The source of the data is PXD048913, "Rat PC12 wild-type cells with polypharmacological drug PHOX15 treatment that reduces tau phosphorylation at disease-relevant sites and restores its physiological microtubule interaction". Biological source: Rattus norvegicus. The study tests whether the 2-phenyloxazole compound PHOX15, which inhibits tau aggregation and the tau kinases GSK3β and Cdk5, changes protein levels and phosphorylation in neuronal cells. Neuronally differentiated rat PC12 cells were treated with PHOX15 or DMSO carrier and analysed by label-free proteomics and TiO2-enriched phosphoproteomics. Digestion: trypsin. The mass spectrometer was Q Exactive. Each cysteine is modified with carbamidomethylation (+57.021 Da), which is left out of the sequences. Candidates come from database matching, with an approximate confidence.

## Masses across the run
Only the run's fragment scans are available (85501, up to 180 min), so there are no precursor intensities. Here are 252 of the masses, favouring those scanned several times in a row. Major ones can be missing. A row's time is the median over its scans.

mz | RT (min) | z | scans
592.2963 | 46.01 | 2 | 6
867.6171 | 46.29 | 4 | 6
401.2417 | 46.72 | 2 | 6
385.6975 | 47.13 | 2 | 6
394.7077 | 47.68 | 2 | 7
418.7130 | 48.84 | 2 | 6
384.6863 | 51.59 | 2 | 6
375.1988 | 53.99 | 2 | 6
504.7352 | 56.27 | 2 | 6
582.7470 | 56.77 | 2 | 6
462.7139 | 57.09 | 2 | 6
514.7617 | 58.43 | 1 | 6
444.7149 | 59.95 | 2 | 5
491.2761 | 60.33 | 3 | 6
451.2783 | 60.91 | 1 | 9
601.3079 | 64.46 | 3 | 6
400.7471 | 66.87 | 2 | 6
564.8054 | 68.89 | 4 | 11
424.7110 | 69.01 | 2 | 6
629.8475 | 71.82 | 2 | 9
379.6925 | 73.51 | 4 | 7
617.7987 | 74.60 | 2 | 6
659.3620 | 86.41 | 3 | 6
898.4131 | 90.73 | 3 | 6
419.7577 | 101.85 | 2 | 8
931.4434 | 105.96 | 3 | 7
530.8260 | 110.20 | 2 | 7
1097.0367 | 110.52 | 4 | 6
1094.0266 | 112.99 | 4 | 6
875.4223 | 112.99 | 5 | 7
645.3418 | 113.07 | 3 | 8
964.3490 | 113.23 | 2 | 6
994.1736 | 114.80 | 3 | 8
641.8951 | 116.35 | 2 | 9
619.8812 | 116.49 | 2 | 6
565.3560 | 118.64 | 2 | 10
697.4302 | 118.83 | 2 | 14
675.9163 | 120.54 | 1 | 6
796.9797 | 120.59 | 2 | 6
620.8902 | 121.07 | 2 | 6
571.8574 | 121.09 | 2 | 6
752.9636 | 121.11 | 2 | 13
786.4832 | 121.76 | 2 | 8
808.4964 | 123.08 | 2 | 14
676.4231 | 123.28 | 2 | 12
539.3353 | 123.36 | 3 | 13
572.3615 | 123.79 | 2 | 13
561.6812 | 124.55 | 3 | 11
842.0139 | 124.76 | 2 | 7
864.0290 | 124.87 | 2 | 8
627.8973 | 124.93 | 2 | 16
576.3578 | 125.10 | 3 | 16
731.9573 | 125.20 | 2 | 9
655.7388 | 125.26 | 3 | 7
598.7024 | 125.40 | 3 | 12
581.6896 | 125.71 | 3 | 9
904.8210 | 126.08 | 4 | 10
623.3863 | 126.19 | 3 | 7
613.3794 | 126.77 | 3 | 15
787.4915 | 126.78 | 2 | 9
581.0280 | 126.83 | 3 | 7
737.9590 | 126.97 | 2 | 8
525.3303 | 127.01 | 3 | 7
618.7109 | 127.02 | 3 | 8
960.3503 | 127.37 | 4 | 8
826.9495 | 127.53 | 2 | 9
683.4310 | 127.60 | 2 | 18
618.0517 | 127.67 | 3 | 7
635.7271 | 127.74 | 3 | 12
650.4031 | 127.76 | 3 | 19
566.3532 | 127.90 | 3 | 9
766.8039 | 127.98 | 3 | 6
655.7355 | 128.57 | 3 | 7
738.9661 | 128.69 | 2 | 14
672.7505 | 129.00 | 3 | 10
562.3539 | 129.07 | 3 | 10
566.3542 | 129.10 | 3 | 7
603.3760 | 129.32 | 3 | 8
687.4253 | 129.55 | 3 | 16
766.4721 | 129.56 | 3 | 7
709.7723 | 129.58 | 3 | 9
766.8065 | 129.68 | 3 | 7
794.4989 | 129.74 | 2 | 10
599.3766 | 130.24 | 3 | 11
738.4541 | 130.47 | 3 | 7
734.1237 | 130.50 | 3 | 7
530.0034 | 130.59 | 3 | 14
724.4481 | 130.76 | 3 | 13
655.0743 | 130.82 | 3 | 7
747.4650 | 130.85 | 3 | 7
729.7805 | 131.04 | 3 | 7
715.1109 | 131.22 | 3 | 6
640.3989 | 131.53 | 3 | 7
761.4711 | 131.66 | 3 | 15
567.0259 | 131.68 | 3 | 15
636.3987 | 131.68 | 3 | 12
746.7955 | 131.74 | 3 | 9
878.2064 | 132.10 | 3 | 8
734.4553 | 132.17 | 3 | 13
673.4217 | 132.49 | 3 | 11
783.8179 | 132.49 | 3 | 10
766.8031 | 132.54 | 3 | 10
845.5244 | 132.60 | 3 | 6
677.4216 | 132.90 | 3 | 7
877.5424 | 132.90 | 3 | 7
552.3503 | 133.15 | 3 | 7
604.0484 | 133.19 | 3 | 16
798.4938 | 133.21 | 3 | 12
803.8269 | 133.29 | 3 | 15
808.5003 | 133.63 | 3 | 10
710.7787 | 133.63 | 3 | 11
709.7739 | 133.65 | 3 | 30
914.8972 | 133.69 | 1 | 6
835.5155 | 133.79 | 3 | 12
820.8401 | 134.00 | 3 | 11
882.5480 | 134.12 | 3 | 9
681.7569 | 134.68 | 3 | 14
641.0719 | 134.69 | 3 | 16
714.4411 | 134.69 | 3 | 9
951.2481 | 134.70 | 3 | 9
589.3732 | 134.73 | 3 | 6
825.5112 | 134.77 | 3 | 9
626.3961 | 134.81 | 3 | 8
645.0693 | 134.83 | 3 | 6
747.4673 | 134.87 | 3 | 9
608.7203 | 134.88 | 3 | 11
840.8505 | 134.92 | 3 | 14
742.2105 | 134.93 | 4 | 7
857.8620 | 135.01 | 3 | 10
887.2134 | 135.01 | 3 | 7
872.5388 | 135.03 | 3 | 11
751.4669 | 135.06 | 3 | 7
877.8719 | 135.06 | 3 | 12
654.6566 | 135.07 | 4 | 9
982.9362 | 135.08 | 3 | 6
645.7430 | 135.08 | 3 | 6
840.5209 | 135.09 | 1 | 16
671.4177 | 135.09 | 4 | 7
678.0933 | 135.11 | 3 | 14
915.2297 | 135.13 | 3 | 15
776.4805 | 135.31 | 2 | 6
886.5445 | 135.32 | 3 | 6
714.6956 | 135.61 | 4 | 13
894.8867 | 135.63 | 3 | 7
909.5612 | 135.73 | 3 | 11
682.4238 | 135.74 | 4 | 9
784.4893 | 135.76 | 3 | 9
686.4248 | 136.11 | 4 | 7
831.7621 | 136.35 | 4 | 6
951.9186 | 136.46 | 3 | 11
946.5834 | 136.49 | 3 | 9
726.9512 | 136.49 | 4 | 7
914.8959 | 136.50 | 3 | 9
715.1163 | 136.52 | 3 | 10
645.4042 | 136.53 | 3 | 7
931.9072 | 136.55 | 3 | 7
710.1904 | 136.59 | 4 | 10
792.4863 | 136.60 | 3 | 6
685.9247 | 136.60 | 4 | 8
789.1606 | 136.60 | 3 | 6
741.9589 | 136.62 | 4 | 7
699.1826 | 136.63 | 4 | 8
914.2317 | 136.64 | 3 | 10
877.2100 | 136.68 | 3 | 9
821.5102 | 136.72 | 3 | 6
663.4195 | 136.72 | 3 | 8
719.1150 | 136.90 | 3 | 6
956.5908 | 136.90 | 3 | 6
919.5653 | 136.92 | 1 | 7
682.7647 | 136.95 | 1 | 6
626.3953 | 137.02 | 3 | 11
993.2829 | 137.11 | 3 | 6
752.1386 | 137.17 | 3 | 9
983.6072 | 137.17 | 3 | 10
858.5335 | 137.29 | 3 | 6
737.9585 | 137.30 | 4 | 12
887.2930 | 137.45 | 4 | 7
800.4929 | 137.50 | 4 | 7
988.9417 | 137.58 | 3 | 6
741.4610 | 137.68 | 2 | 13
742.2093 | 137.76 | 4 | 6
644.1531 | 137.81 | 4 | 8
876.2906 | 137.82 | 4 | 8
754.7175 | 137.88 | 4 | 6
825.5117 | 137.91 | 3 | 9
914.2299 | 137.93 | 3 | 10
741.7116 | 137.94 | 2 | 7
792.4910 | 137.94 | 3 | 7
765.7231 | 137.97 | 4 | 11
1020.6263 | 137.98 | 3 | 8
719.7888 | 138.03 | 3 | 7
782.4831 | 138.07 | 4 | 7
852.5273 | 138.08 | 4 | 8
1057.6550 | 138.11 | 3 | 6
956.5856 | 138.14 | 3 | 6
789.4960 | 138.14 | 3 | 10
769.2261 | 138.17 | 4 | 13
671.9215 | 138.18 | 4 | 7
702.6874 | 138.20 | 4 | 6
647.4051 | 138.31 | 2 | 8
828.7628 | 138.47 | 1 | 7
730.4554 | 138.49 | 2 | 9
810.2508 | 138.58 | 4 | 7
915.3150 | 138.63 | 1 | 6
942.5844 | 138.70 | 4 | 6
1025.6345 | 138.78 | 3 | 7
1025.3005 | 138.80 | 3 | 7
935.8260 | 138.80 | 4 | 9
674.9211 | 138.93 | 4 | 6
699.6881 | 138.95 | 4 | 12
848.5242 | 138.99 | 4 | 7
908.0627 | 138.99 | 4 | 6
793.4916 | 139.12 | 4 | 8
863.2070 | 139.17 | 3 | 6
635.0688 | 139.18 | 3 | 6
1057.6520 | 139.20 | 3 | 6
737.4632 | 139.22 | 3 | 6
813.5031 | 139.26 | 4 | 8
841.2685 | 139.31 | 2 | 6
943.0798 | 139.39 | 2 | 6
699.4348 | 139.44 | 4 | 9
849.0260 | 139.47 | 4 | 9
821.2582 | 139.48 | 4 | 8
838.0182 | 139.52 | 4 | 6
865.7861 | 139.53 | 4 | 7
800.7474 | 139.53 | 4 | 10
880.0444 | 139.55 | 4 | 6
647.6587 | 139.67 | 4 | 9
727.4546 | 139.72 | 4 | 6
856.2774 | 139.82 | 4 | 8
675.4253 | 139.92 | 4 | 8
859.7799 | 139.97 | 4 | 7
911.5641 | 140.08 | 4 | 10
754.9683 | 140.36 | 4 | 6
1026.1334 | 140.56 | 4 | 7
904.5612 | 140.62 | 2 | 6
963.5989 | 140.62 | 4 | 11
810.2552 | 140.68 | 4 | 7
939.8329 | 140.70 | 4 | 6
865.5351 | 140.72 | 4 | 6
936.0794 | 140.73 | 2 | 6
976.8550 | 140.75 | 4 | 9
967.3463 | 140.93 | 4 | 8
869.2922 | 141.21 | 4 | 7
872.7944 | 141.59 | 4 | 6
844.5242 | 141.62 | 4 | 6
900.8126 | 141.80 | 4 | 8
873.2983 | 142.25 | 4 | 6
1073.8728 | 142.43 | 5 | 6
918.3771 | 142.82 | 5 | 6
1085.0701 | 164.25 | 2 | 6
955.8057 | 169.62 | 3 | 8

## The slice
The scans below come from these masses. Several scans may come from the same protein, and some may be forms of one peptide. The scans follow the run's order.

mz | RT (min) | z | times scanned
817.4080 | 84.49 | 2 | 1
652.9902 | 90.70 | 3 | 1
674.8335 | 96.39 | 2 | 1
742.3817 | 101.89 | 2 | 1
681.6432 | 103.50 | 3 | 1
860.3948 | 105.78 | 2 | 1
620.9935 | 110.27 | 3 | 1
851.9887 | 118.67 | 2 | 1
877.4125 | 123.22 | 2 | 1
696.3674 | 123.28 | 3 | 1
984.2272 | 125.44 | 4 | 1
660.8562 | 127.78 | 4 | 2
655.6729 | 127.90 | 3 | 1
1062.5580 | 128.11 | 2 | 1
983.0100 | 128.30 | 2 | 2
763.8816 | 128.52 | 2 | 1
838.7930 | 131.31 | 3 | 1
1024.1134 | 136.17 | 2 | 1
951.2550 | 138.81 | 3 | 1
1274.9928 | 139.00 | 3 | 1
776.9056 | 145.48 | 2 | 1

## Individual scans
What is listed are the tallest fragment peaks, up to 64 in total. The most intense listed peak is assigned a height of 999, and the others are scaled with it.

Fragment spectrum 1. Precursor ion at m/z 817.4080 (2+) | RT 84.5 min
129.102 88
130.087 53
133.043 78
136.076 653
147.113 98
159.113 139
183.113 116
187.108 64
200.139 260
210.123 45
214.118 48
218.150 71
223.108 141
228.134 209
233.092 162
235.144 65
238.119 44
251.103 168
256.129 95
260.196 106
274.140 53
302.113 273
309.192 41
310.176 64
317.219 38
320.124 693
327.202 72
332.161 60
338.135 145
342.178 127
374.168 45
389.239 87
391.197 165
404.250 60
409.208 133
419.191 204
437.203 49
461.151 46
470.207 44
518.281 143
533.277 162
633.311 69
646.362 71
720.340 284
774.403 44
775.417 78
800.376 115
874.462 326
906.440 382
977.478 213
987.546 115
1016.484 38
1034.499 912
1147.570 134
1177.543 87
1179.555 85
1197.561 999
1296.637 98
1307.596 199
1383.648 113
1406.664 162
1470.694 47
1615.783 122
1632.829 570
ID: QVVCCIGGENLSVAK
Reliability: almost certain, 99%
Source protein: 26S proteasome non-ATPase regulatory subunit 5 (Psmd5, G3V8G2)
What each peak is:
129.102 88 y1-H2O
130.087 53 y1-NH3
133.043 78 imm. C(cam)
136.076 653 ?
147.113 98 y1
159.113 139 ?
183.113 116 ?
187.108 64 ?
200.139 260 a2
210.123 45 b2-H2O
214.118 48 ?
218.150 71 y2
223.108 141 ?
228.134 209 b2
233.092 162 ?
235.144 65 ?
238.119 44 ?
251.103 168 ?
256.129 95 ?
260.196 106 ?
274.140 53 ?
302.113 273 ?
309.192 41 b3-H2O
310.176 64 b3-NH3
317.219 38 y3
320.124 693 ?
327.202 72 b3
332.161 60 ?
338.135 145 ?
342.178 127 ?
374.168 45 ?
389.239 87 ?
391.197 165 ?
404.250 60 y4
409.208 133 ?
419.191 204 ?
437.203 49 ?
461.151 46 ?
470.207 44 b4-NH3
518.281 143 ?
533.277 162 ?
633.311 69 ?
646.362 71 ?
720.340 284 ?
774.403 44 ?
775.417 78 ?
800.376 115 ?
874.462 326 y9
906.440 382 ?
977.478 213 ?
987.546 115 y10
1016.484 38 ?
1034.499 912 ?
1147.570 134 y11
1177.543 87 ?
1179.555 85 ?
1197.561 999 ?
1296.637 98 ?
1307.596 199 y12
1383.648 113 ?
1406.664 162 y13
1470.694 47 ?
1615.783 122 ?
1632.829 570 ?
Probable second peptide in the scan: YSSVYGASVSDEELK, charge 2, m/z 817.38; its peaks: 251.103 is b2, 260.196 is y2, 338.135 is b3, 389.239 is y3, 437.203 is b4, 518.281 is y4, 633.311 is y5, 720.340 is y6, 906.440 is y8, 977.478 is y9, 1034.499 is y10, 1197.561 is y11, 1296.637 is y12, 1470.694 is y14

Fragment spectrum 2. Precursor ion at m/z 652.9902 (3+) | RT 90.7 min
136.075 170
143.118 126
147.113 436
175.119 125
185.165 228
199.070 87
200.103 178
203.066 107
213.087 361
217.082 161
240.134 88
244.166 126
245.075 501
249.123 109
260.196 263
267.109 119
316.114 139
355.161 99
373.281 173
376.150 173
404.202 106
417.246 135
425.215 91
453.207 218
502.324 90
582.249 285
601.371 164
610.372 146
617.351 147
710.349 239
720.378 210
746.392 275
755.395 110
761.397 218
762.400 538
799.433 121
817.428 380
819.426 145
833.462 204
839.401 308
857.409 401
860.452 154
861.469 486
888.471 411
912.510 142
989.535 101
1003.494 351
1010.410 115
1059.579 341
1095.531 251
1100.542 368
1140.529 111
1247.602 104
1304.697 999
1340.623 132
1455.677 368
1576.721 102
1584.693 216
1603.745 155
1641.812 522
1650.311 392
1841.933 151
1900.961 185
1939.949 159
ID: DSLHEKFPDAAEDELLK
Reliability: almost certain, 99%
Source protein: IQ motif containing GTPase activating protein 1 (Iqgap1, A0A8I6AJK7)
What each peak is:
136.075 170 ?
143.118 126 ?
147.113 436 y1
175.119 125 ?
185.165 228 ?
199.070 87 ?
200.103 178 ?
203.066 107 b2
213.087 361 ?
217.082 161 ?
240.134 88 ?
244.166 126 ?
245.075 501 ?
249.123 109 ?
260.196 263 y2
267.109 119 ?
316.114 139 internal AED
355.161 99 internal PDAA
373.281 173 y3
376.150 173 ?
404.202 106 ?
417.246 135 ?
425.215 91 a4
453.207 218 b4
502.324 90 y4
582.249 285 b5
601.371 164 ?
610.372 146 ?
617.351 147 y5
710.349 239 b6
720.378 210 ?
746.392 275 y6
755.395 110 ?
761.397 218 ?
762.400 538 ?
799.433 121 y7-H2O
817.428 380 y7
819.426 145 ?
833.462 204 ?
839.401 308 b7-H2O
857.409 401 b7
860.452 154 ?
861.469 486 ?
888.471 411 y8
912.510 142 ?
989.535 101 ?
1003.494 351 y9
1010.410 115 ?
1059.579 341 ?
1095.531 251 ?
1100.542 368 y10
1140.529 111 b10
1247.602 104 y11
1304.697 999 ?
1340.623 132 b12
1455.677 368 ?
1576.721 102 ?
1584.693 216 b14
1603.745 155 ?
1641.812 522 y14
1650.311 392 ?
1841.933 151 y16
1900.961 185 ?
1939.949 159 ?

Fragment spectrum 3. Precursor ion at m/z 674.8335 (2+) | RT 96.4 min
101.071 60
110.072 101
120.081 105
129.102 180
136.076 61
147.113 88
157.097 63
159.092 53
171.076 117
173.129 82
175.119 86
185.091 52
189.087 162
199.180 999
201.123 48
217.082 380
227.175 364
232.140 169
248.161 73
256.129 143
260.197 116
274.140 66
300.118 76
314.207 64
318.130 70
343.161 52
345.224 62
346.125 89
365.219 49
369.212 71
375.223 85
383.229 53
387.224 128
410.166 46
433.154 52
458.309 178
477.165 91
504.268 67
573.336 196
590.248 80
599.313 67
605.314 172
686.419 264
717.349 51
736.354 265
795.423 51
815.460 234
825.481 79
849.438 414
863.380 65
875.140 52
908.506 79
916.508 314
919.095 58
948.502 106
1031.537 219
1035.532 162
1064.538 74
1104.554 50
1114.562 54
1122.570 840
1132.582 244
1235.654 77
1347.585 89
ID: TDTDTELDLIGR
Reliability: almost certain, 99%
Source protein: C-1-tetrahydrofolate synthase, cytoplasmic (Mthfd1, P27653)
What each peak is:
101.071 60 ?
110.072 101 ?
120.081 105 ?
129.102 180 ?
136.076 61 ?
147.113 88 ?
157.097 63 ?
159.092 53 ?
171.076 117 ?
173.129 82 ?
175.119 86 y1
185.091 52 ?
189.087 162 a2
199.180 999 ?
201.123 48 ?
217.082 380 b2
227.175 364 ?
232.140 169 y2
248.161 73 ?
256.129 143 ?
260.197 116 ?
274.140 66 ?
300.118 76 b3-H2O
314.207 64 ?
318.130 70 b3
343.161 52 ?
345.224 62 y3
346.125 89 internal DTE
365.219 49 ?
369.212 71 ?
375.223 85 ?
383.229 53 ?
387.224 128 ?
410.166 46 ?
433.154 52 b4
458.309 178 y4
477.165 91 ?
504.268 67 ?
573.336 196 y5
590.248 80 ?
599.313 67 ?
605.314 172 ?
686.419 264 y6
717.349 51 ?
736.354 265 ?
795.423 51 ?
815.460 234 y7
825.481 79 ?
849.438 414 ?
863.380 65 ?
875.140 52 ?
908.506 79 ?
916.508 314 y8
919.095 58 ?
948.502 106 ?
1031.537 219 y9
1035.532 162 ?
1064.538 74 ?
1104.554 50 ?
1114.562 54 ?
1122.570 840 ?
1132.582 244 y10
1235.654 77 ?
1347.585 89 ?
Probable second peptide in the scan: IISSVIMTEDIK, charge 2, m/z 674.87; its peaks: 147.113 is y1, 227.175 is b2, 260.197 is y2, 314.207 is b3, 375.223 is y3, 504.268 is y4, 605.314 is y5, 736.354 is y6, 849.438 is y7, 948.502 is y8, 1035.532 is y9, 1122.570 is y10, 1235.654 is y11

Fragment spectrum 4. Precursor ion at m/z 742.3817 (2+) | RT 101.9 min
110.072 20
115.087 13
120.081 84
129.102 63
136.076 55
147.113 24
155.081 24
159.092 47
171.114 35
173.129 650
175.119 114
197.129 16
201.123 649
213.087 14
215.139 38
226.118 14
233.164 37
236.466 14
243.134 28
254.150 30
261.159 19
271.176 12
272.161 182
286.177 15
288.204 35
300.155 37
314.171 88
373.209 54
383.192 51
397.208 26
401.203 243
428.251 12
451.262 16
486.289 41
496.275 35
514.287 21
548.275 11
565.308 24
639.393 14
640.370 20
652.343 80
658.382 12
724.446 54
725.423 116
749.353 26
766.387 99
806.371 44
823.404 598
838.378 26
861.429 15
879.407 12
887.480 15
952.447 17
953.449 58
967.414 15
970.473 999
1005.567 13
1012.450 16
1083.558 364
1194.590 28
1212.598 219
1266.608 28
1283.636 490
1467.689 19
ID: TVAEIFGNSNYLR
Reliability: almost certain, 99%
Source protein: 26S proteasome non-ATPase regulatory subunit 5 (Psmd5, G3V8G2)
What each peak is:
110.072 20 ?
115.087 13 ?
120.081 84 imm. F
129.102 63 ?
136.076 55 imm. Y
147.113 24 ?
155.081 24 ?
159.092 47 ?
171.114 35 internal VA
173.129 650 a2
175.119 114 y1
197.129 16 ?
201.123 649 b2
213.087 14 ?
215.139 38 internal EI-CO
226.118 14 ?
233.164 37 internal IF-CO
236.466 14 ?
243.134 28 internal EI
254.150 30 b3-H2O
261.159 19 internal IF
271.176 12 y2-NH3
272.161 182 b3
286.177 15 ?
288.204 35 y2
300.155 37 internal VAE
314.171 88 internal AEI
373.209 54 a4
383.192 51 b4-H2O
397.208 26 ?
401.203 243 b4
428.251 12 ?
451.262 16 y3
486.289 41 a5
496.275 35 b5-H2O
514.287 21 b5
548.275 11 ?
565.308 24 y4
639.393 14 ?
640.370 20 ?
652.343 80 y5
658.382 12 ?
724.446 54 ?
725.423 116 ?
749.353 26 y6-NH3
766.387 99 y6
806.371 44 y7-NH3
823.404 598 y7
838.378 26 ?
861.429 15 ?
879.407 12 ?
887.480 15 ?
952.447 17 ?
953.449 58 y8-NH3
967.414 15 ?
970.473 999 y8
1005.567 13 ?
1012.450 16 ?
1083.558 364 y9
1194.590 28 y10-H2O
1212.598 219 y10
1266.608 28 y11-NH3
1283.636 490 y11
1467.689 19 ?

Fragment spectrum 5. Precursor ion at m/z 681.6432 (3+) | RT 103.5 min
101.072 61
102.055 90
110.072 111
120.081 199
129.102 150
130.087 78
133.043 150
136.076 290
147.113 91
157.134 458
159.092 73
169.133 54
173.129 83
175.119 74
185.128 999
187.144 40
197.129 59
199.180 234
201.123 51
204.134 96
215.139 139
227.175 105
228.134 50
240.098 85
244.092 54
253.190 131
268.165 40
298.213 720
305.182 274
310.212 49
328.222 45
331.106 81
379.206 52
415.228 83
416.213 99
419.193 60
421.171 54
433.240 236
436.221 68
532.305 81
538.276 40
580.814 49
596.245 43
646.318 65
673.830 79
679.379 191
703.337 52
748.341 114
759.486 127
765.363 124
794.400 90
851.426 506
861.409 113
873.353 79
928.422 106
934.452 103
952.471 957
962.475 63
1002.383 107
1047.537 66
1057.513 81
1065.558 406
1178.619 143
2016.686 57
ID: QLHWAEYIENYCMGTK
Reliability: almost certain, 99%
Source protein: Fatty acyl-CoA reductase 1 (Far1, Q66H50)
What each peak is:
101.072 61 a1
102.055 90 imm. E
110.072 111 imm. H
120.081 199 ?
129.102 150 y1-H2O
130.087 78 y1-NH3
133.043 150 imm. C(cam)
136.076 290 imm. Y
147.113 91 y1
157.134 458 ?
159.092 73 imm. W
169.133 54 ?
173.129 83 ?
175.119 74 ?
185.128 999 ?
187.144 40 ?
197.129 59 ?
199.180 234 ?
201.123 51 ?
204.134 96 ?
215.139 139 ?
227.175 105 ?
228.134 50 ?
240.098 85 ?
244.092 54 ?
253.190 131 ?
268.165 40 ?
298.213 720 ?
305.182 274 y3
310.212 49 ?
328.222 45 ?
331.106 81 ?
379.206 52 b3
415.228 83 ?
416.213 99 ?
419.193 60 y4-NH3
421.171 54 ?
433.240 236 ?
436.221 68 y4
532.305 81 ?
538.276 40 ?
580.814 49 ?
596.245 43 y5
646.318 65 ?
673.830 79 ?
679.379 191 ?
703.337 52 ?
748.341 114 b6-NH3
759.486 127 ?
765.363 124 b6
794.400 90 ?
851.426 506 ?
861.409 113 ?
873.353 79 y7
928.422 106 b7
934.452 103 ?
952.471 957 ?
962.475 63 ?
1002.383 107 y8
1047.537 66 ?
1057.513 81 ?
1065.558 406 ?
1178.619 143 ?
2016.686 57 ?
Probable second peptide in the scan: ALLLTGDFVQTGK, charge 2, m/z 681.89; its peaks: 185.128 is b2, 204.134 is y2, 298.213 is b3, 433.240 is y4, 532.305 is y5, 794.400 is y7, 952.471 is y9

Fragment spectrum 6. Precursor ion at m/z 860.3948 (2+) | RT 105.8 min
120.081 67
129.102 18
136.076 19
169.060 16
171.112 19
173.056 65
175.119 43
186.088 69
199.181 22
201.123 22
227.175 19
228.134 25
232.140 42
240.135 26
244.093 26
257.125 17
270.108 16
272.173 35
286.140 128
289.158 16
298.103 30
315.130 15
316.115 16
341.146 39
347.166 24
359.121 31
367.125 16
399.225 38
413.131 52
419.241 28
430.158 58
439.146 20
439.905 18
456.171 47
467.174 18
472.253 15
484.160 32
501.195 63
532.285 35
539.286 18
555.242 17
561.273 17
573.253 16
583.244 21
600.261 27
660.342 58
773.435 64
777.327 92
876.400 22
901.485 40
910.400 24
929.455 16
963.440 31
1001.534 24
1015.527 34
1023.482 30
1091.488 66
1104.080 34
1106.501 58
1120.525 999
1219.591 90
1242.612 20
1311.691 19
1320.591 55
ID: ANEDAVPLCMAEFPR
Reliability: almost certain, 99%
Source protein: Alpha-ketoglutarate-dependent dioxygenase FTO (Fto, Q2A121)
What each peak is:
120.081 67 imm. F
129.102 18 ?
136.076 19 ?
169.060 16 b2-NH3
171.112 19 internal AV
173.056 65 ?
175.119 43 y1
186.088 69 b2
199.181 22 ?
201.123 22 ?
227.175 19 ?
228.134 25 ?
232.140 42 ?
240.135 26 ?
244.093 26 internal NE
257.125 17 ?
270.108 16 ?
272.173 35 y2
286.140 128 internal DAV
289.158 16 ?
298.103 30 b3-NH3
315.130 15 b3
316.115 16 internal EDA
341.146 39 ?
347.166 24 ?
359.121 31 internal NED
367.125 16 ?
399.225 38 ?
413.131 52 b4-NH3
419.241 28 y3
430.158 58 b4
439.146 20 ?
439.905 18 ?
456.171 47 ?
467.174 18 ?
472.253 15 ?
484.160 32 ?
501.195 63 b5
532.285 35 ?
539.286 18 ?
555.242 17 ?
561.273 17 ?
573.253 16 internal PLCMA
583.244 21 b6-NH3
600.261 27 b6
660.342 58 ?
773.435 64 ?
777.327 92 ?
876.400 22 ?
901.485 40 ?
910.400 24 y7
929.455 16 ?
963.440 31 ?
1001.534 24 ?
1015.527 34 ?
1023.482 30 y8
1091.488 66 ?
1104.080 34 ?
1106.501 58 ?
1120.525 999 y9
1219.591 90 y10
1242.612 20 ?
1311.691 19 ?
1320.591 55 ?

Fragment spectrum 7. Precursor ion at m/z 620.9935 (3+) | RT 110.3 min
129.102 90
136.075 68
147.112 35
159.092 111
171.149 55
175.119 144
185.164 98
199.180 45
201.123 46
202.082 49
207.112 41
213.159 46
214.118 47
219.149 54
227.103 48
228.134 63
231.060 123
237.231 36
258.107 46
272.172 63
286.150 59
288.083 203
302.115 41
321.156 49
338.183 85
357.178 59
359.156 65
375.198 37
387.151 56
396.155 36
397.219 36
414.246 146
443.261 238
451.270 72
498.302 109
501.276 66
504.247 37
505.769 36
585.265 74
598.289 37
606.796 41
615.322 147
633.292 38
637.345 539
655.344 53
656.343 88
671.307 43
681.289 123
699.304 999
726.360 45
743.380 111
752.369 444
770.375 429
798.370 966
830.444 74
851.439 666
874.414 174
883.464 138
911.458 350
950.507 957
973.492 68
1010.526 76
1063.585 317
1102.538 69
ID: REPDSNVIVVDWLYR
Reliability: almost certain, 99%
Source protein: Lipoprotein lipase (Lpl, Q06000)
What each peak is:
129.102 90 ?
136.075 68 imm. Y
147.112 35 ?
159.092 111 imm. W
171.149 55 ?
175.119 144 y1
185.164 98 internal VI-CO
199.180 45 ?
201.123 46 ?
202.082 49 internal SN
207.112 41 ?
213.159 46 internal VI
214.118 47 internal NV
219.149 54 ?
227.103 48 internal EP
228.134 63 ?
231.060 123 ?
237.231 36 ?
258.107 46 ?
272.172 63 ?
286.150 59 b2
288.083 203 ?
302.115 41 internal DW
321.156 49 y2-NH3
338.183 85 y2
357.178 59 ?
359.156 65 ?
375.198 37 ?
387.151 56 ?
396.155 36 ?
397.219 36 ?
414.246 146 ?
443.261 238 ?
451.270 72 y3
498.302 109 ?
501.276 66 ?
504.247 37 ?
505.769 36 b9(2+)
585.265 74 b5
598.289 37 ?
606.796 41 ?
615.322 147 p-NH3(3+)
633.292 38 ?
637.345 539 y4
655.344 53 ?
656.343 88 ?
671.307 43 a6
681.289 123 b6-H2O
699.304 999 b6
726.360 45 ?
743.380 111 ?
752.369 444 y5
770.375 429 a7
798.370 966 b7
830.444 74 ?
851.439 666 y6
874.414 174 ?
883.464 138 a8
911.458 350 b8
950.507 957 y7
973.492 68 ?
1010.526 76 b9
1063.585 317 y8
1102.538 69 ?

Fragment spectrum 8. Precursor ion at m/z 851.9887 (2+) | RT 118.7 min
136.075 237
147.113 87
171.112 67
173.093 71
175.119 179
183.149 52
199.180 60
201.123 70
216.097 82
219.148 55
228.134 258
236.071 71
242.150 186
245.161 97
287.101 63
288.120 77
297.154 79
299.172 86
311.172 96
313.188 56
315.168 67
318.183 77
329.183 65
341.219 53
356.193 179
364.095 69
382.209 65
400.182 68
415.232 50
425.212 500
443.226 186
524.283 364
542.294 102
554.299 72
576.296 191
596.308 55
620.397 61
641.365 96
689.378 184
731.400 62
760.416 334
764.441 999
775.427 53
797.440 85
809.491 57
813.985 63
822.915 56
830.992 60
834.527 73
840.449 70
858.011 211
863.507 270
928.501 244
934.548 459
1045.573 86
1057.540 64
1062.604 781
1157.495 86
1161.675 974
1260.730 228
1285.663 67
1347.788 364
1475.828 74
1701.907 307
ID: (+43.01)-ALQSVVQAVPLHELR
Reliability: highly likely, 85%
Source protein: 26S proteasome non-ATPase regulatory subunit 5 (Psmd5, G3V8G2)
What each peak is:
136.075 237 ?
147.113 87 ?
171.112 67 internal AV
173.093 71 ?
175.119 179 y1
183.149 52 ?
199.180 60 ?
201.123 70 ?
216.097 82 internal QS
219.148 55 ?
228.134 258 b2
236.071 71 ?
242.150 186 internal LQ
245.161 97 ?
287.101 63 ?
288.120 77 ?
297.154 79 internal QSV-H2O
299.172 86 internal VQA
311.172 96 internal LQS-H2O
313.188 56 ?
315.168 67 internal QSV
318.183 77 ?
329.183 65 internal LQS
341.219 53 ?
356.193 179 b3
364.095 69 ?
382.209 65 ?
400.182 68 ?
415.232 50 a4
425.212 500 b4-H2O
443.226 186 b4
524.283 364 b5-H2O
542.294 102 b5
554.299 72 y4
576.296 191 ?
596.308 55 ?
620.397 61 ?
641.365 96 b6
689.378 184 ?
731.400 62 ?
760.416 334 ?
764.441 999 y6
775.427 53 ?
797.440 85 ?
809.491 57 ?
813.985 63 ?
822.915 56 ?
830.992 60 ?
834.527 73 ?
840.449 70 b8
858.011 211 ?
863.507 270 y7
928.501 244 ?
934.548 459 y8
1045.573 86 y9-NH3
1057.540 64 ?
1062.604 781 y9
1157.495 86 ?
1161.675 974 y10
1260.730 228 y11
1285.663 67 ?
1347.788 364 y12
1475.828 74 y13
1701.907 307 ?

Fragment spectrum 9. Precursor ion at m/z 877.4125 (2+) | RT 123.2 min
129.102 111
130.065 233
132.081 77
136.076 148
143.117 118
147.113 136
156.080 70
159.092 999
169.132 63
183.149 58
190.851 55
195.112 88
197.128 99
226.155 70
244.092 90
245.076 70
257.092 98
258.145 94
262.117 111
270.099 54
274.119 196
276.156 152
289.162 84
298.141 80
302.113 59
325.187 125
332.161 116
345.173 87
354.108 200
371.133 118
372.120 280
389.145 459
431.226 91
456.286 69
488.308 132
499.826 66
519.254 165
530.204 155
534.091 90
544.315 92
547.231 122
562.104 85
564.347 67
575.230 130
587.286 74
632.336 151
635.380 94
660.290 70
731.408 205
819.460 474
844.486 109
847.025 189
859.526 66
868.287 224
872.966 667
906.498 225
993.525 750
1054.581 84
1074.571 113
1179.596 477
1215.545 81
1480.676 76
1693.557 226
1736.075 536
ID: WSDWWSSPSFVIEK
Reliability: almost certain, 99%
Source protein: Lipoprotein lipase (Lpl, Q06000)
What each peak is:
129.102 111 y1-H2O
130.065 233 ?
132.081 77 ?
136.076 148 ?
143.117 118 ?
147.113 136 y1
156.080 70 ?
159.092 999 imm. W
169.132 63 ?
183.149 58 ?
190.851 55 ?
195.112 88 ?
197.128 99 ?
226.155 70 ?
244.092 90 ?
245.076 70 ?
257.092 98 ?
258.145 94 y2-H2O
262.117 111 ?
270.099 54 ?
274.119 196 b2
276.156 152 y2
289.162 84 ?
298.141 80 ?
302.113 59 internal DW
325.187 125 ?
332.161 116 internal PSF
345.173 87 ?
354.108 200 ?
371.133 118 b3-H2O
372.120 280 ?
389.145 459 b3
431.226 91 internal PSFV
456.286 69 ?
488.308 132 y4
499.826 66 ?
519.254 165 ?
530.204 155 ?
534.091 90 ?
544.315 92 internal PSFVI
547.231 122 a4
562.104 85 ?
564.347 67 ?
575.230 130 b4
587.286 74 ?
632.336 151 ?
635.380 94 y5
660.290 70 ?
731.408 205 ?
819.460 474 y7
844.486 109 ?
847.025 189 ?
859.526 66 ?
868.287 224 ?
872.966 667 ?
906.498 225 y8
993.525 750 y9
1054.581 84 ?
1074.571 113 ?
1179.596 477 y10
1215.545 81 ?
1480.676 76 ?
1693.557 226 ?
1736.075 536 ?

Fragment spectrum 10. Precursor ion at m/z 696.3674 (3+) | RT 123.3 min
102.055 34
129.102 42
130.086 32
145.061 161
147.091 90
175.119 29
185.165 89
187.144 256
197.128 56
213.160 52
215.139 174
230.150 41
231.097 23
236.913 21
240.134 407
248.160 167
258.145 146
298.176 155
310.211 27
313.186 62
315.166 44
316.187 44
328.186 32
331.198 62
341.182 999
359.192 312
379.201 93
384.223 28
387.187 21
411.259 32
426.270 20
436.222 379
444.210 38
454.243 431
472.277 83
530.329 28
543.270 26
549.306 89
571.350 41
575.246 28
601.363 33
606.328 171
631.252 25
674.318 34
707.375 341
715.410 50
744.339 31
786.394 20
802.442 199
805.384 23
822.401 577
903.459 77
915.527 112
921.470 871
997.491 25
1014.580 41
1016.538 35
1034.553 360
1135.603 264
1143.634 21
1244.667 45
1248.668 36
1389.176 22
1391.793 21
ID: IVEDSEAVTEVLSNAELLR
Reliability: highly likely, 90%
Source protein: 26S proteasome non-ATPase regulatory subunit 5 (Psmd5, G3V8G2)
What each peak is:
102.055 34 imm. E
129.102 42 ?
130.086 32 ?
145.061 161 ?
147.091 90 ?
175.119 29 y1
185.165 89 a2
187.144 256 ?
197.128 56 ?
213.160 52 b2
215.139 174 ?
230.150 41 ?
231.097 23 ?
236.913 21 ?
240.134 407 ?
248.160 167 ?
258.145 146 ?
298.176 155 ?
310.211 27 ?
313.186 62 ?
315.166 44 ?
316.187 44 ?
328.186 32 ?
331.198 62 ?
341.182 999 ?
359.192 312 ?
379.201 93 ?
384.223 28 ?
387.187 21 ?
411.259 32 ?
426.270 20 ?
436.222 379 ?
444.210 38 ?
454.243 431 ?
472.277 83 ?
530.329 28 y4
543.270 26 ?
549.306 89 ?
571.350 41 ?
575.246 28 ?
601.363 33 y5
606.328 171 ?
631.252 25 ?
674.318 34 ?
707.375 341 ?
715.410 50 y6
744.339 31 b7
786.394 20 ?
802.442 199 y7
805.384 23 ?
822.401 577 ?
903.459 77 ?
915.527 112 y8
921.470 871 ?
997.491 25 ?
1014.580 41 ?
1016.538 35 ?
1034.553 360 ?
1135.603 264 ?
1143.634 21 y10
1244.667 45 ?
1248.668 36 ?
1389.176 22 ?
1391.793 21 ?

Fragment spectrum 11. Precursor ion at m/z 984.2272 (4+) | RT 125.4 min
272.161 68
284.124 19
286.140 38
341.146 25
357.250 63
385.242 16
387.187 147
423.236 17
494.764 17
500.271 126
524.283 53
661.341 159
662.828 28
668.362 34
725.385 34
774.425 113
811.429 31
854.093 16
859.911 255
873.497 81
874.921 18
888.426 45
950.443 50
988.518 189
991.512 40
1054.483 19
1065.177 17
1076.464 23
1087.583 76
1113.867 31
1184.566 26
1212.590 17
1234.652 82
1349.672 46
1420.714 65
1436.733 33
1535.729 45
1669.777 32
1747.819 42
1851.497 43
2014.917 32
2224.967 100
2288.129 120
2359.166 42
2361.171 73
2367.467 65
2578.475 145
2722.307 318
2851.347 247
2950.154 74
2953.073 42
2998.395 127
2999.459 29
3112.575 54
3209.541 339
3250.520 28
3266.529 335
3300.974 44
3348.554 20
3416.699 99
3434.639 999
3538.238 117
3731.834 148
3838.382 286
ID: ITGLDPAGPNFEYAEAPSRLSPDDADFVDVLHTFTR
Reliability: almost certain, 99%
Source protein: Lipoprotein lipase (Lpl, Q06000)
What each peak is:
272.161 68 b3
284.124 19 internal DPA
286.140 38 internal GLD
341.146 25 internal DPAG
357.250 63 a4
385.242 16 b4
387.187 147 internal TGLD
423.236 17 y3
494.764 17 y8(2+)
500.271 126 b5
524.283 53 y4
661.341 159 y5
662.828 28 ?
668.362 34 b7
725.385 34 b8
774.425 113 y6
811.429 31 ?
854.093 16 ?
859.911 255 ?
873.497 81 y7
874.921 18 ?
888.426 45 ?
950.443 50 ?
988.518 189 y8
991.512 40 ?
1054.483 19 ?
1065.177 17 ?
1076.464 23 ?
1087.583 76 y9
1113.867 31 ?
1184.566 26 ?
1212.590 17 b12
1234.652 82 y10
1349.672 46 y11
1420.714 65 y12
1436.733 33 ?
1535.729 45 y13
1669.777 32 ?
1747.819 42 y15
1851.497 43 ?
2014.917 32 ?
2224.967 100 ?
2288.129 120 y20
2359.166 42 y21
2361.171 73 ?
2367.467 65 ?
2578.475 145 ?
2722.307 318 y24
2851.347 247 y25
2950.154 74 ?
2953.073 42 ?
2998.395 127 y26
2999.459 29 ?
3112.575 54 ?
3209.541 339 y28
3250.520 28 ?
3266.529 335 y29
3300.974 44 ?
3348.554 20 ?
3416.699 99 ?
3434.639 999 y31
3538.238 117 ?
3731.834 148 ?
3838.382 286 ?

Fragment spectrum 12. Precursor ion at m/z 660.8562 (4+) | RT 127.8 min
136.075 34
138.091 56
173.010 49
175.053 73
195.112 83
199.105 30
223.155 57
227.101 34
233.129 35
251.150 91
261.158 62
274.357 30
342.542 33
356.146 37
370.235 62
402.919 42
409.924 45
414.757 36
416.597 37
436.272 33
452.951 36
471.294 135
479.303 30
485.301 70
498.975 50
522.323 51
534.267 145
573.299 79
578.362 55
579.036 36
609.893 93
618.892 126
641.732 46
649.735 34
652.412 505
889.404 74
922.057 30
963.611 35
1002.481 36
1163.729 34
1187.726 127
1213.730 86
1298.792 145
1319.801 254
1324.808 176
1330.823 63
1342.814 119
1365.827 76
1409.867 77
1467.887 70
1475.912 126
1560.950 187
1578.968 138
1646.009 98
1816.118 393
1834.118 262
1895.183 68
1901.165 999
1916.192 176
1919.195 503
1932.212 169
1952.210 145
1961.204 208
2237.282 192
ID: HIPDAPEEFISELAEHLIKPLNK
Reliability: about even, 60%
Source protein: E3 UFM1-protein ligase 1 (Ufl1, B2GV24), if the peptide is right
What each peak is:
136.075 34 ?
138.091 56 ?
173.010 49 ?
175.053 73 ?
195.112 83 ?
199.105 30 ?
223.155 57 a2
227.101 34 ?
233.129 35 ?
251.150 91 b2
261.158 62 y2
274.357 30 ?
342.542 33 ?
356.146 37 ?
370.235 62 ?
402.919 42 ?
409.924 45 ?
414.757 36 ?
416.597 37 ?
436.272 33 ?
452.951 36 ?
471.294 135 y4
479.303 30 ?
485.301 70 ?
498.975 50 ?
522.323 51 ?
534.267 145 b5
573.299 79 ?
578.362 55 ?
579.036 36 ?
609.893 93 ?
618.892 126 ?
641.732 46 ?
649.735 34 ?
652.412 505 ?
889.404 74 b8
922.057 30 ?
963.611 35 ?
1002.481 36 ?
1163.729 34 ?
1187.726 127 ?
1213.730 86 ?
1298.792 145 ?
1319.801 254 ?
1324.808 176 ?
1330.823 63 ?
1342.814 119 ?
1365.827 76 ?
1409.867 77 ?
1467.887 70 ?
1475.912 126 ?
1560.950 187 ?
1578.968 138 ?
1646.009 98 ?
1816.118 393 ?
1834.118 262 ?
1895.183 68 ?
1901.165 999 ?
1916.192 176 ?
1919.195 503 ?
1932.212 169 ?
1952.210 145 ?
1961.204 208 ?
2237.282 192 ?

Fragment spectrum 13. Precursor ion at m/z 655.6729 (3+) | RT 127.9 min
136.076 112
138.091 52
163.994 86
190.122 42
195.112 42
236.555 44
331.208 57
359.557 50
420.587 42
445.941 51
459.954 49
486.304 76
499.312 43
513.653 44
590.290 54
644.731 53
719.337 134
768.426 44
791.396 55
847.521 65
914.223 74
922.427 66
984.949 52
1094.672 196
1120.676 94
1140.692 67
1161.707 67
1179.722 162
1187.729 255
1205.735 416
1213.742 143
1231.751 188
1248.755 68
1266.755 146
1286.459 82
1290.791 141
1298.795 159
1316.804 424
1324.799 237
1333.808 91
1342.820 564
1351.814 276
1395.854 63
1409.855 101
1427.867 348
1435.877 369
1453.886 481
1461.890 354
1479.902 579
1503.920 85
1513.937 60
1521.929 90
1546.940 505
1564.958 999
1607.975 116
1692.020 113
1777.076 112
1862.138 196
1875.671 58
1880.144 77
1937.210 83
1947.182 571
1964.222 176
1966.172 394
ID: FALGIFAINEAVESGDVGR
Reliability: about even, 60%
Source protein: IQ motif containing GTPase activating protein 1 (Iqgap1, A0A8I6AJK7), if the peptide is right
What each peak is:
136.076 112 ?
138.091 52 ?
163.994 86 ?
190.122 42 ?
195.112 42 ?
236.555 44 ?
331.208 57 y3
359.557 50 ?
420.587 42 ?
445.941 51 ?
459.954 49 ?
486.304 76 ?
499.312 43 ?
513.653 44 ?
590.290 54 y6
644.731 53 ?
719.337 134 y7
768.426 44 ?
791.396 55 ?
847.521 65 ?
914.223 74 ?
922.427 66 ?
984.949 52 ?
1094.672 196 ?
1120.676 94 ?
1140.692 67 ?
1161.707 67 ?
1179.722 162 ?
1187.729 255 ?
1205.735 416 ?
1213.742 143 ?
1231.751 188 ?
1248.755 68 ?
1266.755 146 ?
1286.459 82 ?
1290.791 141 ?
1298.795 159 ?
1316.804 424 ?
1324.799 237 ?
1333.808 91 ?
1342.820 564 ?
1351.814 276 ?
1395.854 63 ?
1409.855 101 ?
1427.867 348 ?
1435.877 369 ?
1453.886 481 ?
1461.890 354 ?
1479.902 579 ?
1503.920 85 ?
1513.937 60 ?
1521.929 90 ?
1546.940 505 ?
1564.958 999 ?
1607.975 116 ?
1692.020 113 ?
1777.076 112 ?
1862.138 196 ?
1875.671 58 ?
1880.144 77 ?
1937.210 83 ?
1947.182 571 ?
1964.222 176 ?
1966.172 394 ?

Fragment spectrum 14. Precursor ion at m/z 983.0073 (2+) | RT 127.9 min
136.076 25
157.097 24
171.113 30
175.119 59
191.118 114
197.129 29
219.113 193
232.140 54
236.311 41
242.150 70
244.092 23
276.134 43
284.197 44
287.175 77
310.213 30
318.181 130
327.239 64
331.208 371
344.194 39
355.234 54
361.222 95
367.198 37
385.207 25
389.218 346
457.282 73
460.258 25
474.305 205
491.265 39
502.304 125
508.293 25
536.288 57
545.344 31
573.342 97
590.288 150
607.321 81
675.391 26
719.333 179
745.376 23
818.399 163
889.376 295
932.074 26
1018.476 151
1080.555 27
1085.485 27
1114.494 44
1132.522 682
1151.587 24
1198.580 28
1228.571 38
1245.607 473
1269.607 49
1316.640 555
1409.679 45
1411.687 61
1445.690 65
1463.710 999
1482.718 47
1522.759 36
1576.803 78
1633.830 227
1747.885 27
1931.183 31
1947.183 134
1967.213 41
ID: FALGIFAINEAVESGDVGR
Reliability: almost certain, 99%
Source protein: IQ motif containing GTPase activating protein 1 (Iqgap1, A0A8I6AJK7)
What each peak is:
136.076 25 ?
157.097 24 internal VG
171.113 30 internal LG
175.119 59 y1
191.118 114 a2
197.129 29 ?
219.113 193 b2
232.140 54 y2
236.311 41 ?
242.150 70 internal ALG
244.092 23 internal NE
276.134 43 ?
284.197 44 internal LGI
287.175 77 ?
310.213 30 ?
318.181 130 internal GIF
327.239 64 ?
331.208 371 y3
344.194 39 ?
355.234 54 internal ALGI
361.222 95 a4
367.198 37 ?
385.207 25 ?
389.218 346 b4
457.282 73 ?
460.258 25 ?
474.305 205 a5
491.265 39 ?
502.304 125 b5
508.293 25 ?
536.288 57 ?
545.344 31 ?
573.342 97 ?
590.288 150 y6
607.321 81 ?
675.391 26 ?
719.333 179 y7
745.376 23 ?
818.399 163 y8
889.376 295 ?
932.074 26 ?
1018.476 151 y10
1080.555 27 ?
1085.485 27 ?
1114.494 44 ?
1132.522 682 y11
1151.587 24 ?
1198.580 28 ?
1228.571 38 y12-NH3
1245.607 473 y12
1269.607 49 ?
1316.640 555 y13
1409.679 45 ?
1411.687 61 ?
1445.690 65 y14-H2O
1463.710 999 y14
1482.718 47 ?
1522.759 36 ?
1576.803 78 y15
1633.830 227 y16
1747.885 27 ?
1931.183 31 ?
1947.183 134 ?
1967.213 41 ?

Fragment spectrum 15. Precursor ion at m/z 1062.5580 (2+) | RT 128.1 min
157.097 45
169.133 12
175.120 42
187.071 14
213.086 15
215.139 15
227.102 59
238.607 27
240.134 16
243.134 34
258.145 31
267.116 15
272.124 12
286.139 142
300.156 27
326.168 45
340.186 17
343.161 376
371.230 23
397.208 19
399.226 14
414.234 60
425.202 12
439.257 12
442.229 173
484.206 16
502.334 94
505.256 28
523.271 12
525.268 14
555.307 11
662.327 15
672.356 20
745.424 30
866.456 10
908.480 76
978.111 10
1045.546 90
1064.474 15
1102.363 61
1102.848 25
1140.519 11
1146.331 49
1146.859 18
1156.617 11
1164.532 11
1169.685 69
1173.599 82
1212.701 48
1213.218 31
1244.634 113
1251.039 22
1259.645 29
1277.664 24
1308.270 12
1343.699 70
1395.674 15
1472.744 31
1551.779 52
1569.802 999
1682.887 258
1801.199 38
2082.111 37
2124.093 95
ID: (+43.01)-LEGVLPEVAQHYQDTLIR
Reliability: highly likely, 90%
Source protein: IQ motif containing GTPase activating protein 1 (Iqgap1, A0A8I6AJK7)
What each peak is:
157.097 45 b1
169.133 12 ?
175.120 42 y1
187.071 14 internal EG
213.086 15 ?
215.139 15 internal TL
227.102 59 internal PE
238.607 27 ?
240.134 16 ?
243.134 34 ?
258.145 31 a2
267.116 15 ?
272.124 12 ?
286.139 142 b2
300.156 27 internal EVA
326.168 45 internal PEV
340.186 17 internal LPE
343.161 376 b3
371.230 23 ?
397.208 19 internal PEVA
399.226 14 internal EGVL
414.234 60 a4
425.202 12 ?
439.257 12 internal VLPE
442.229 173 b4
484.206 16 ?
502.334 94 y4
505.256 28 ?
523.271 12 ?
525.268 14 internal PEVAQ
555.307 11 b5
662.327 15 internal PEVAQH
672.356 20 y11(2+)
745.424 30 y6
866.456 10 ?
908.480 76 y7
978.111 10 ?
1045.546 90 y8
1064.474 15 ?
1102.363 61 ?
1102.848 25 ?
1140.519 11 ?
1146.331 49 ?
1146.859 18 ?
1156.617 11 ?
1164.532 11 ?
1169.685 69 ?
1173.599 82 y9
1212.701 48 ?
1213.218 31 ?
1244.634 113 y10
1251.039 22 ?
1259.645 29 ?
1277.664 24 ?
1308.270 12 ?
1343.699 70 y11
1395.674 15 ?
1472.744 31 y12
1551.779 52 y13-H2O
1569.802 999 y13
1682.887 258 y14
1801.199 38 ?
2082.111 37 ?
2124.093 95 p

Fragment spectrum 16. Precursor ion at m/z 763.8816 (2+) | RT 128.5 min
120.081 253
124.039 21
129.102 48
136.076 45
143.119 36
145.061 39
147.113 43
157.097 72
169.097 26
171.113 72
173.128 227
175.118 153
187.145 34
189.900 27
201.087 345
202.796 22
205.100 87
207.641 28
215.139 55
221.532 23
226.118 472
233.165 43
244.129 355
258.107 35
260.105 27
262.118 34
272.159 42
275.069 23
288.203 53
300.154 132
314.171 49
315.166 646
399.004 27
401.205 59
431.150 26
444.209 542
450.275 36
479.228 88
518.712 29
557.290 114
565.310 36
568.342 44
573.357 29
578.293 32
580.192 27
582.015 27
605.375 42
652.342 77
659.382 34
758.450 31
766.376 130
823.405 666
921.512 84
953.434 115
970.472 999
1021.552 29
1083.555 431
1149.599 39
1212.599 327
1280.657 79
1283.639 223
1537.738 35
Relative to scan 4, this peptide measures about 43.00 Da heavier. The peaks in common include scan 4's y4, y5, y6, y7, y8, y9, y10 and y11. Moved by the same mass: scan 4's b2 to 244.129, b3 to 315.166, b4 to 444.209, b5 to 557.290.
ID: (+43.01)-TVAEIFGNSNYLR
Reliability: highly likely, 90%
Source protein: 26S proteasome non-ATPase regulatory subunit 5 (Psmd5, G3V8G2)
What each peak is:
120.081 253 imm. F
124.039 21 ?
129.102 48 ?
136.076 45 imm. Y
143.119 36 internal VA-CO
145.061 39 b1
147.113 43 ?
157.097 72 ?
169.097 26 ?
171.113 72 internal VA
173.128 227 ?
175.118 153 y1
187.145 34 ?
189.900 27 ?
201.087 345 internal AE
202.796 22 ?
205.100 87 ?
207.641 28 ?
215.139 55 ?
221.532 23 ?
226.118 472 b2-H2O
233.165 43 ?
244.129 355 b2
258.107 35 ?
260.105 27 ?
262.118 34 ?
272.159 42 ?
275.069 23 ?
288.203 53 y2
300.154 132 internal VAE
314.171 49 internal AEI
315.166 646 b3
399.004 27 ?
401.205 59 ?
431.150 26 ?
444.209 542 b4
450.275 36 ?
479.228 88 ?
518.712 29 ?
557.290 114 b5
565.310 36 y4
568.342 44 ?
573.357 29 ?
578.293 32 ?
580.192 27 ?
582.015 27 ?
605.375 42 ?
652.342 77 y5
659.382 34 ?
758.450 31 ?
766.376 130 y6
823.405 666 y7
921.512 84 ?
953.434 115 ?
970.472 999 y8
1021.552 29 ?
1083.555 431 y9
1149.599 39 ?
1212.599 327 y10
1280.657 79 ?
1283.639 223 y11
1537.738 35 ?

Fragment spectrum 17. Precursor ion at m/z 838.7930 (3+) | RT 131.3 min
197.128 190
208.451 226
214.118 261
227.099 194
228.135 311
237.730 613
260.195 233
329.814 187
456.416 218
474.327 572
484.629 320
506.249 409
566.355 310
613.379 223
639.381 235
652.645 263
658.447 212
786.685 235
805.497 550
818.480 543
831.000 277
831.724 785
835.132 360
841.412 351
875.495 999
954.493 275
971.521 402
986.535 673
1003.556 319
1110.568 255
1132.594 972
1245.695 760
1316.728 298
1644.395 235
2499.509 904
ID: VNTSSALANINLALEQGCALTLLK
Reliability: highly likely, 90%
Source protein: IQ motif containing GTPase activating protein 1 (Iqgap1, A0A8I6AJK7)
What each peak is:
197.128 190 ?
208.451 226 ?
214.118 261 b2
227.099 194 ?
228.135 311 internal NI
237.730 613 ?
260.195 233 y2
329.814 187 ?
456.416 218 ?
474.327 572 y4
484.629 320 ?
506.249 409 ?
566.355 310 ?
613.379 223 ?
639.381 235 ?
652.645 263 ?
658.447 212 y6
786.685 235 ?
805.497 550 ?
818.480 543 y7
831.000 277 ?
831.724 785 ?
835.132 360 ?
841.412 351 b9-NH3
875.495 999 y8
954.493 275 b10-NH3
971.521 402 b10
986.535 673 y9-NH3
1003.556 319 y9
1110.568 255 ?
1132.594 972 y10
1245.695 760 y11
1316.728 298 y12
1644.395 235 ?
2499.509 904 ?

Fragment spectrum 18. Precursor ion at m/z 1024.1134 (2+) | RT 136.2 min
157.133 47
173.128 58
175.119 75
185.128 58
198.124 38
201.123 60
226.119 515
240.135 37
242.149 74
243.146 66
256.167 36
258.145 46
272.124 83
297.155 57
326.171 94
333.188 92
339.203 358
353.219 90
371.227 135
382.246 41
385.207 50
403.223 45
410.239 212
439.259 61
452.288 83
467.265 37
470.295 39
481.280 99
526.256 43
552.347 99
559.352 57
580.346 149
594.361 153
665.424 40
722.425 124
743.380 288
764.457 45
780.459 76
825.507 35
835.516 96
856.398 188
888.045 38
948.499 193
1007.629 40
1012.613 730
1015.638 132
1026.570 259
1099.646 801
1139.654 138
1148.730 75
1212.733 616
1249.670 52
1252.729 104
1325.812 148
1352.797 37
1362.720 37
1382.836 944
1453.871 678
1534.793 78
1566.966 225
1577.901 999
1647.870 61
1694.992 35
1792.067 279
ID: ALAPQLAGLLSPGSVLLLSAR
Reliability: almost certain, 99%
Source protein: Sepiapterin reductase (Spr, P18297)
What each peak is:
157.133 47 a2
173.128 58 internal LS-CO
175.119 75 y1
185.128 58 b2
198.124 38 internal PQ-CO
201.123 60 internal LS
226.119 515 internal PQ
240.135 37 ?
242.149 74 internal QL
243.146 66 ?
256.167 36 b3
258.145 46 ?
272.124 83 ?
297.155 57 internal APQ
326.171 94 ?
333.188 92 y3
339.203 358 internal PQL
353.219 90 b4
371.227 135 internal GLLS
382.246 41 ?
385.207 50 ?
403.223 45 ?
410.239 212 internal LAPQ
439.259 61 ?
452.288 83 ?
467.265 37 ?
470.295 39 ?
481.280 99 b5
526.256 43 ?
552.347 99 ?
559.352 57 y5
580.346 149 internal PQLAGL
594.361 153 b6
665.424 40 ?
722.425 124 b8
743.380 288 ?
764.457 45 ?
780.459 76 ?
825.507 35 ?
835.516 96 ?
856.398 188 ?
888.045 38 ?
948.499 193 ?
1007.629 40 ?
1012.613 730 y10
1015.638 132 ?
1026.570 259 ?
1099.646 801 y11
1139.654 138 ?
1148.730 75 ?
1212.733 616 y12
1249.670 52 ?
1252.729 104 ?
1325.812 148 y13
1352.797 37 ?
1362.720 37 ?
1382.836 944 y14
1453.871 678 y15
1534.793 78 ?
1566.966 225 y16
1577.901 999 ?
1647.870 61 ?
1694.992 35 ?
1792.067 279 y18

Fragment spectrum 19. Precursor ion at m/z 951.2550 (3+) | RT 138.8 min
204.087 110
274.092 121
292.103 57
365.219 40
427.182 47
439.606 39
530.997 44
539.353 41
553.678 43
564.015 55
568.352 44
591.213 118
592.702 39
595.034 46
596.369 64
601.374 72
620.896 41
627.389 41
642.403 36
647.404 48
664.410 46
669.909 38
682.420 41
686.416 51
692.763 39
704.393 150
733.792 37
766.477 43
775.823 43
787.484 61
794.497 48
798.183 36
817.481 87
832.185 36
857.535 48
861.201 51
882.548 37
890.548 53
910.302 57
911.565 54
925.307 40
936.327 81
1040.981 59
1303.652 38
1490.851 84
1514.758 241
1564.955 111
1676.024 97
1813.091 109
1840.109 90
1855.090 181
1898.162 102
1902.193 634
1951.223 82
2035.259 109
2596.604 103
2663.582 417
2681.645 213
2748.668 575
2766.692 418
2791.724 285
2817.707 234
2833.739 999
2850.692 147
ID: none found

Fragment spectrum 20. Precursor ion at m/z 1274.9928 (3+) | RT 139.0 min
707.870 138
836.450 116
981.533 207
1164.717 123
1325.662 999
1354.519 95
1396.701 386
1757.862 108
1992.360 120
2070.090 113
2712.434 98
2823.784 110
ID: VAADTFTALKNPNAMLVNLEEALAPTYQDVLYQAK
Reliability: about even, 60%
Source protein: IQ motif containing GTPase activating protein 1 (Iqgap1, A0A8I6AJK7), if the peptide is right
What each peak is:
707.870 138 b14(2+)
836.450 116 y7
981.533 207 ?
1164.717 123 ?
1325.662 999 y11
1354.519 95 ?
1396.701 386 y12
1757.862 108 ?
1992.360 120 ?
2070.090 113 ?
2712.434 98 ?
2823.784 110 ?

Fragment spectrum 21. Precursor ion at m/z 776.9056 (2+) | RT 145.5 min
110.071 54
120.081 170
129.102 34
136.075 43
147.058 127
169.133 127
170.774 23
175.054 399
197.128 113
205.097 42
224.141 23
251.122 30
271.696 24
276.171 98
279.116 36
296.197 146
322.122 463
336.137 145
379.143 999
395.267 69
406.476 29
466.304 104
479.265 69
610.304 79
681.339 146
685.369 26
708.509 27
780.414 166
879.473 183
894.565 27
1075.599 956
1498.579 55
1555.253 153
ID: (+43.01)-MFGVPVVVAMNAFK
Reliability: highly likely, 90%
Source protein: C-1-tetrahydrofolate synthase, cytoplasmic (Mthfd1, P27653)
What each peak is:
110.071 54 ?
120.081 170 imm. F
129.102 34 y1-H2O
136.075 43 ?
147.058 127 a1
169.133 127 internal VP-CO
170.774 23 ?
175.054 399 b1
197.128 113 internal VP
205.097 42 internal FG
224.141 23 ?
251.122 30 ?
271.696 24 ?
276.171 98 y2-H2O
279.116 36 ?
296.197 146 internal VPV
322.122 463 b2
336.137 145 ?
379.143 999 b3
395.267 69 internal VPVV
406.476 29 ?
466.304 104 internal PVVVA
479.265 69 y4
610.304 79 y5
681.339 146 y6
685.369 26 ?
708.509 27 ?
780.414 166 y7
879.473 183 y8
894.565 27 ?
1075.599 956 y10
1498.579 55 ?
1555.253 153 ?

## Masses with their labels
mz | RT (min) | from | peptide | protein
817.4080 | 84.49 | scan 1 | QVVCCIGGENLSVAK | Psmd5
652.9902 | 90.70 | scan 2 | DSLHEKFPDAAEDELLK | Iqgap1
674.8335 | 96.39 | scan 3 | TDTDTELDLIGR | Mthfd1
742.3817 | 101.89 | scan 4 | TVAEIFGNSNYLR | Psmd5
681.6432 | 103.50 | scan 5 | QLHWAEYIENYCMGTK | Far1
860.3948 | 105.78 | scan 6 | ANEDAVPLCMAEFPR | Fto
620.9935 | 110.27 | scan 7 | REPDSNVIVVDWLYR | Lpl
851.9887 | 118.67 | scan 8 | (+43.01)-ALQSVVQAVPLHELR | Psmd5
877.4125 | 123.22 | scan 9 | WSDWWSSPSFVIEK | Lpl
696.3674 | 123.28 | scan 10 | IVEDSEAVTEVLSNAELLR | Psmd5
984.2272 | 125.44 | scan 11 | ITGLDPAGPNFEYAEAPSRLSPDDADFVDVLHTFTR | Lpl
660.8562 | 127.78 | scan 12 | HIPDAPEEFISELAEHLIKPLNK (uncertain) | Ufl1, if the peptide is right
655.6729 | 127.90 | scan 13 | FALGIFAINEAVESGDVGR (uncertain) | Iqgap1, if the peptide is right
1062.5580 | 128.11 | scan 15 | (+43.01)-LEGVLPEVAQHYQDTLIR | Iqgap1
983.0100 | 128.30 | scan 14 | FALGIFAINEAVESGDVGR | Iqgap1
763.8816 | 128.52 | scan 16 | (+43.01)-TVAEIFGNSNYLR | Psmd5
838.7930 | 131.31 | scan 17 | VNTSSALANINLALEQGCALTLLK | Iqgap1
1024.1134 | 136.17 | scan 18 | ALAPQLAGLLSPGSVLLLSAR | Spr
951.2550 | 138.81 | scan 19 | not assigned | -
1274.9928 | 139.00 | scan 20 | VAADTFTALKNPNAMLVNLEEALAPTYQDVLYQAK (uncertain) | Iqgap1, if the peptide is right
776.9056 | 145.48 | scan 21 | (+43.01)-MFGVPVVVAMNAFK | Mthfd1

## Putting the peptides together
- Scans 1, 4, 8, 10 and 16: 4 peptides of 26S proteasome non-ATPase regulatory subunit 5 (Psmd5, G3V8G2). These scans cover residues 24-38, 110-143 and 468-480 of its 504 residues.
- Scans 2, 14, 15 and 17: 4 peptides of IQ motif containing GTPase activating protein 1 (Iqgap1, A0A8I6AJK7). These scans cover residues 422-445, 687-704, 742-760 and 1288-1304 of its 1776 residues. Scans 13 and 20 may belong here too.
- Scans 3 and 21: 2 peptides of C-1-tetrahydrofolate synthase, cytoplasmic (Mthfd1, P27653). These scans cover residues 747-772 of its 935 residues.
- Scans 7, 9 and 11: 3 peptides of Lipoprotein lipase (Lpl, Q06000). These scans cover residues 102-116, 179-214 and 417-430 of its 474 residues.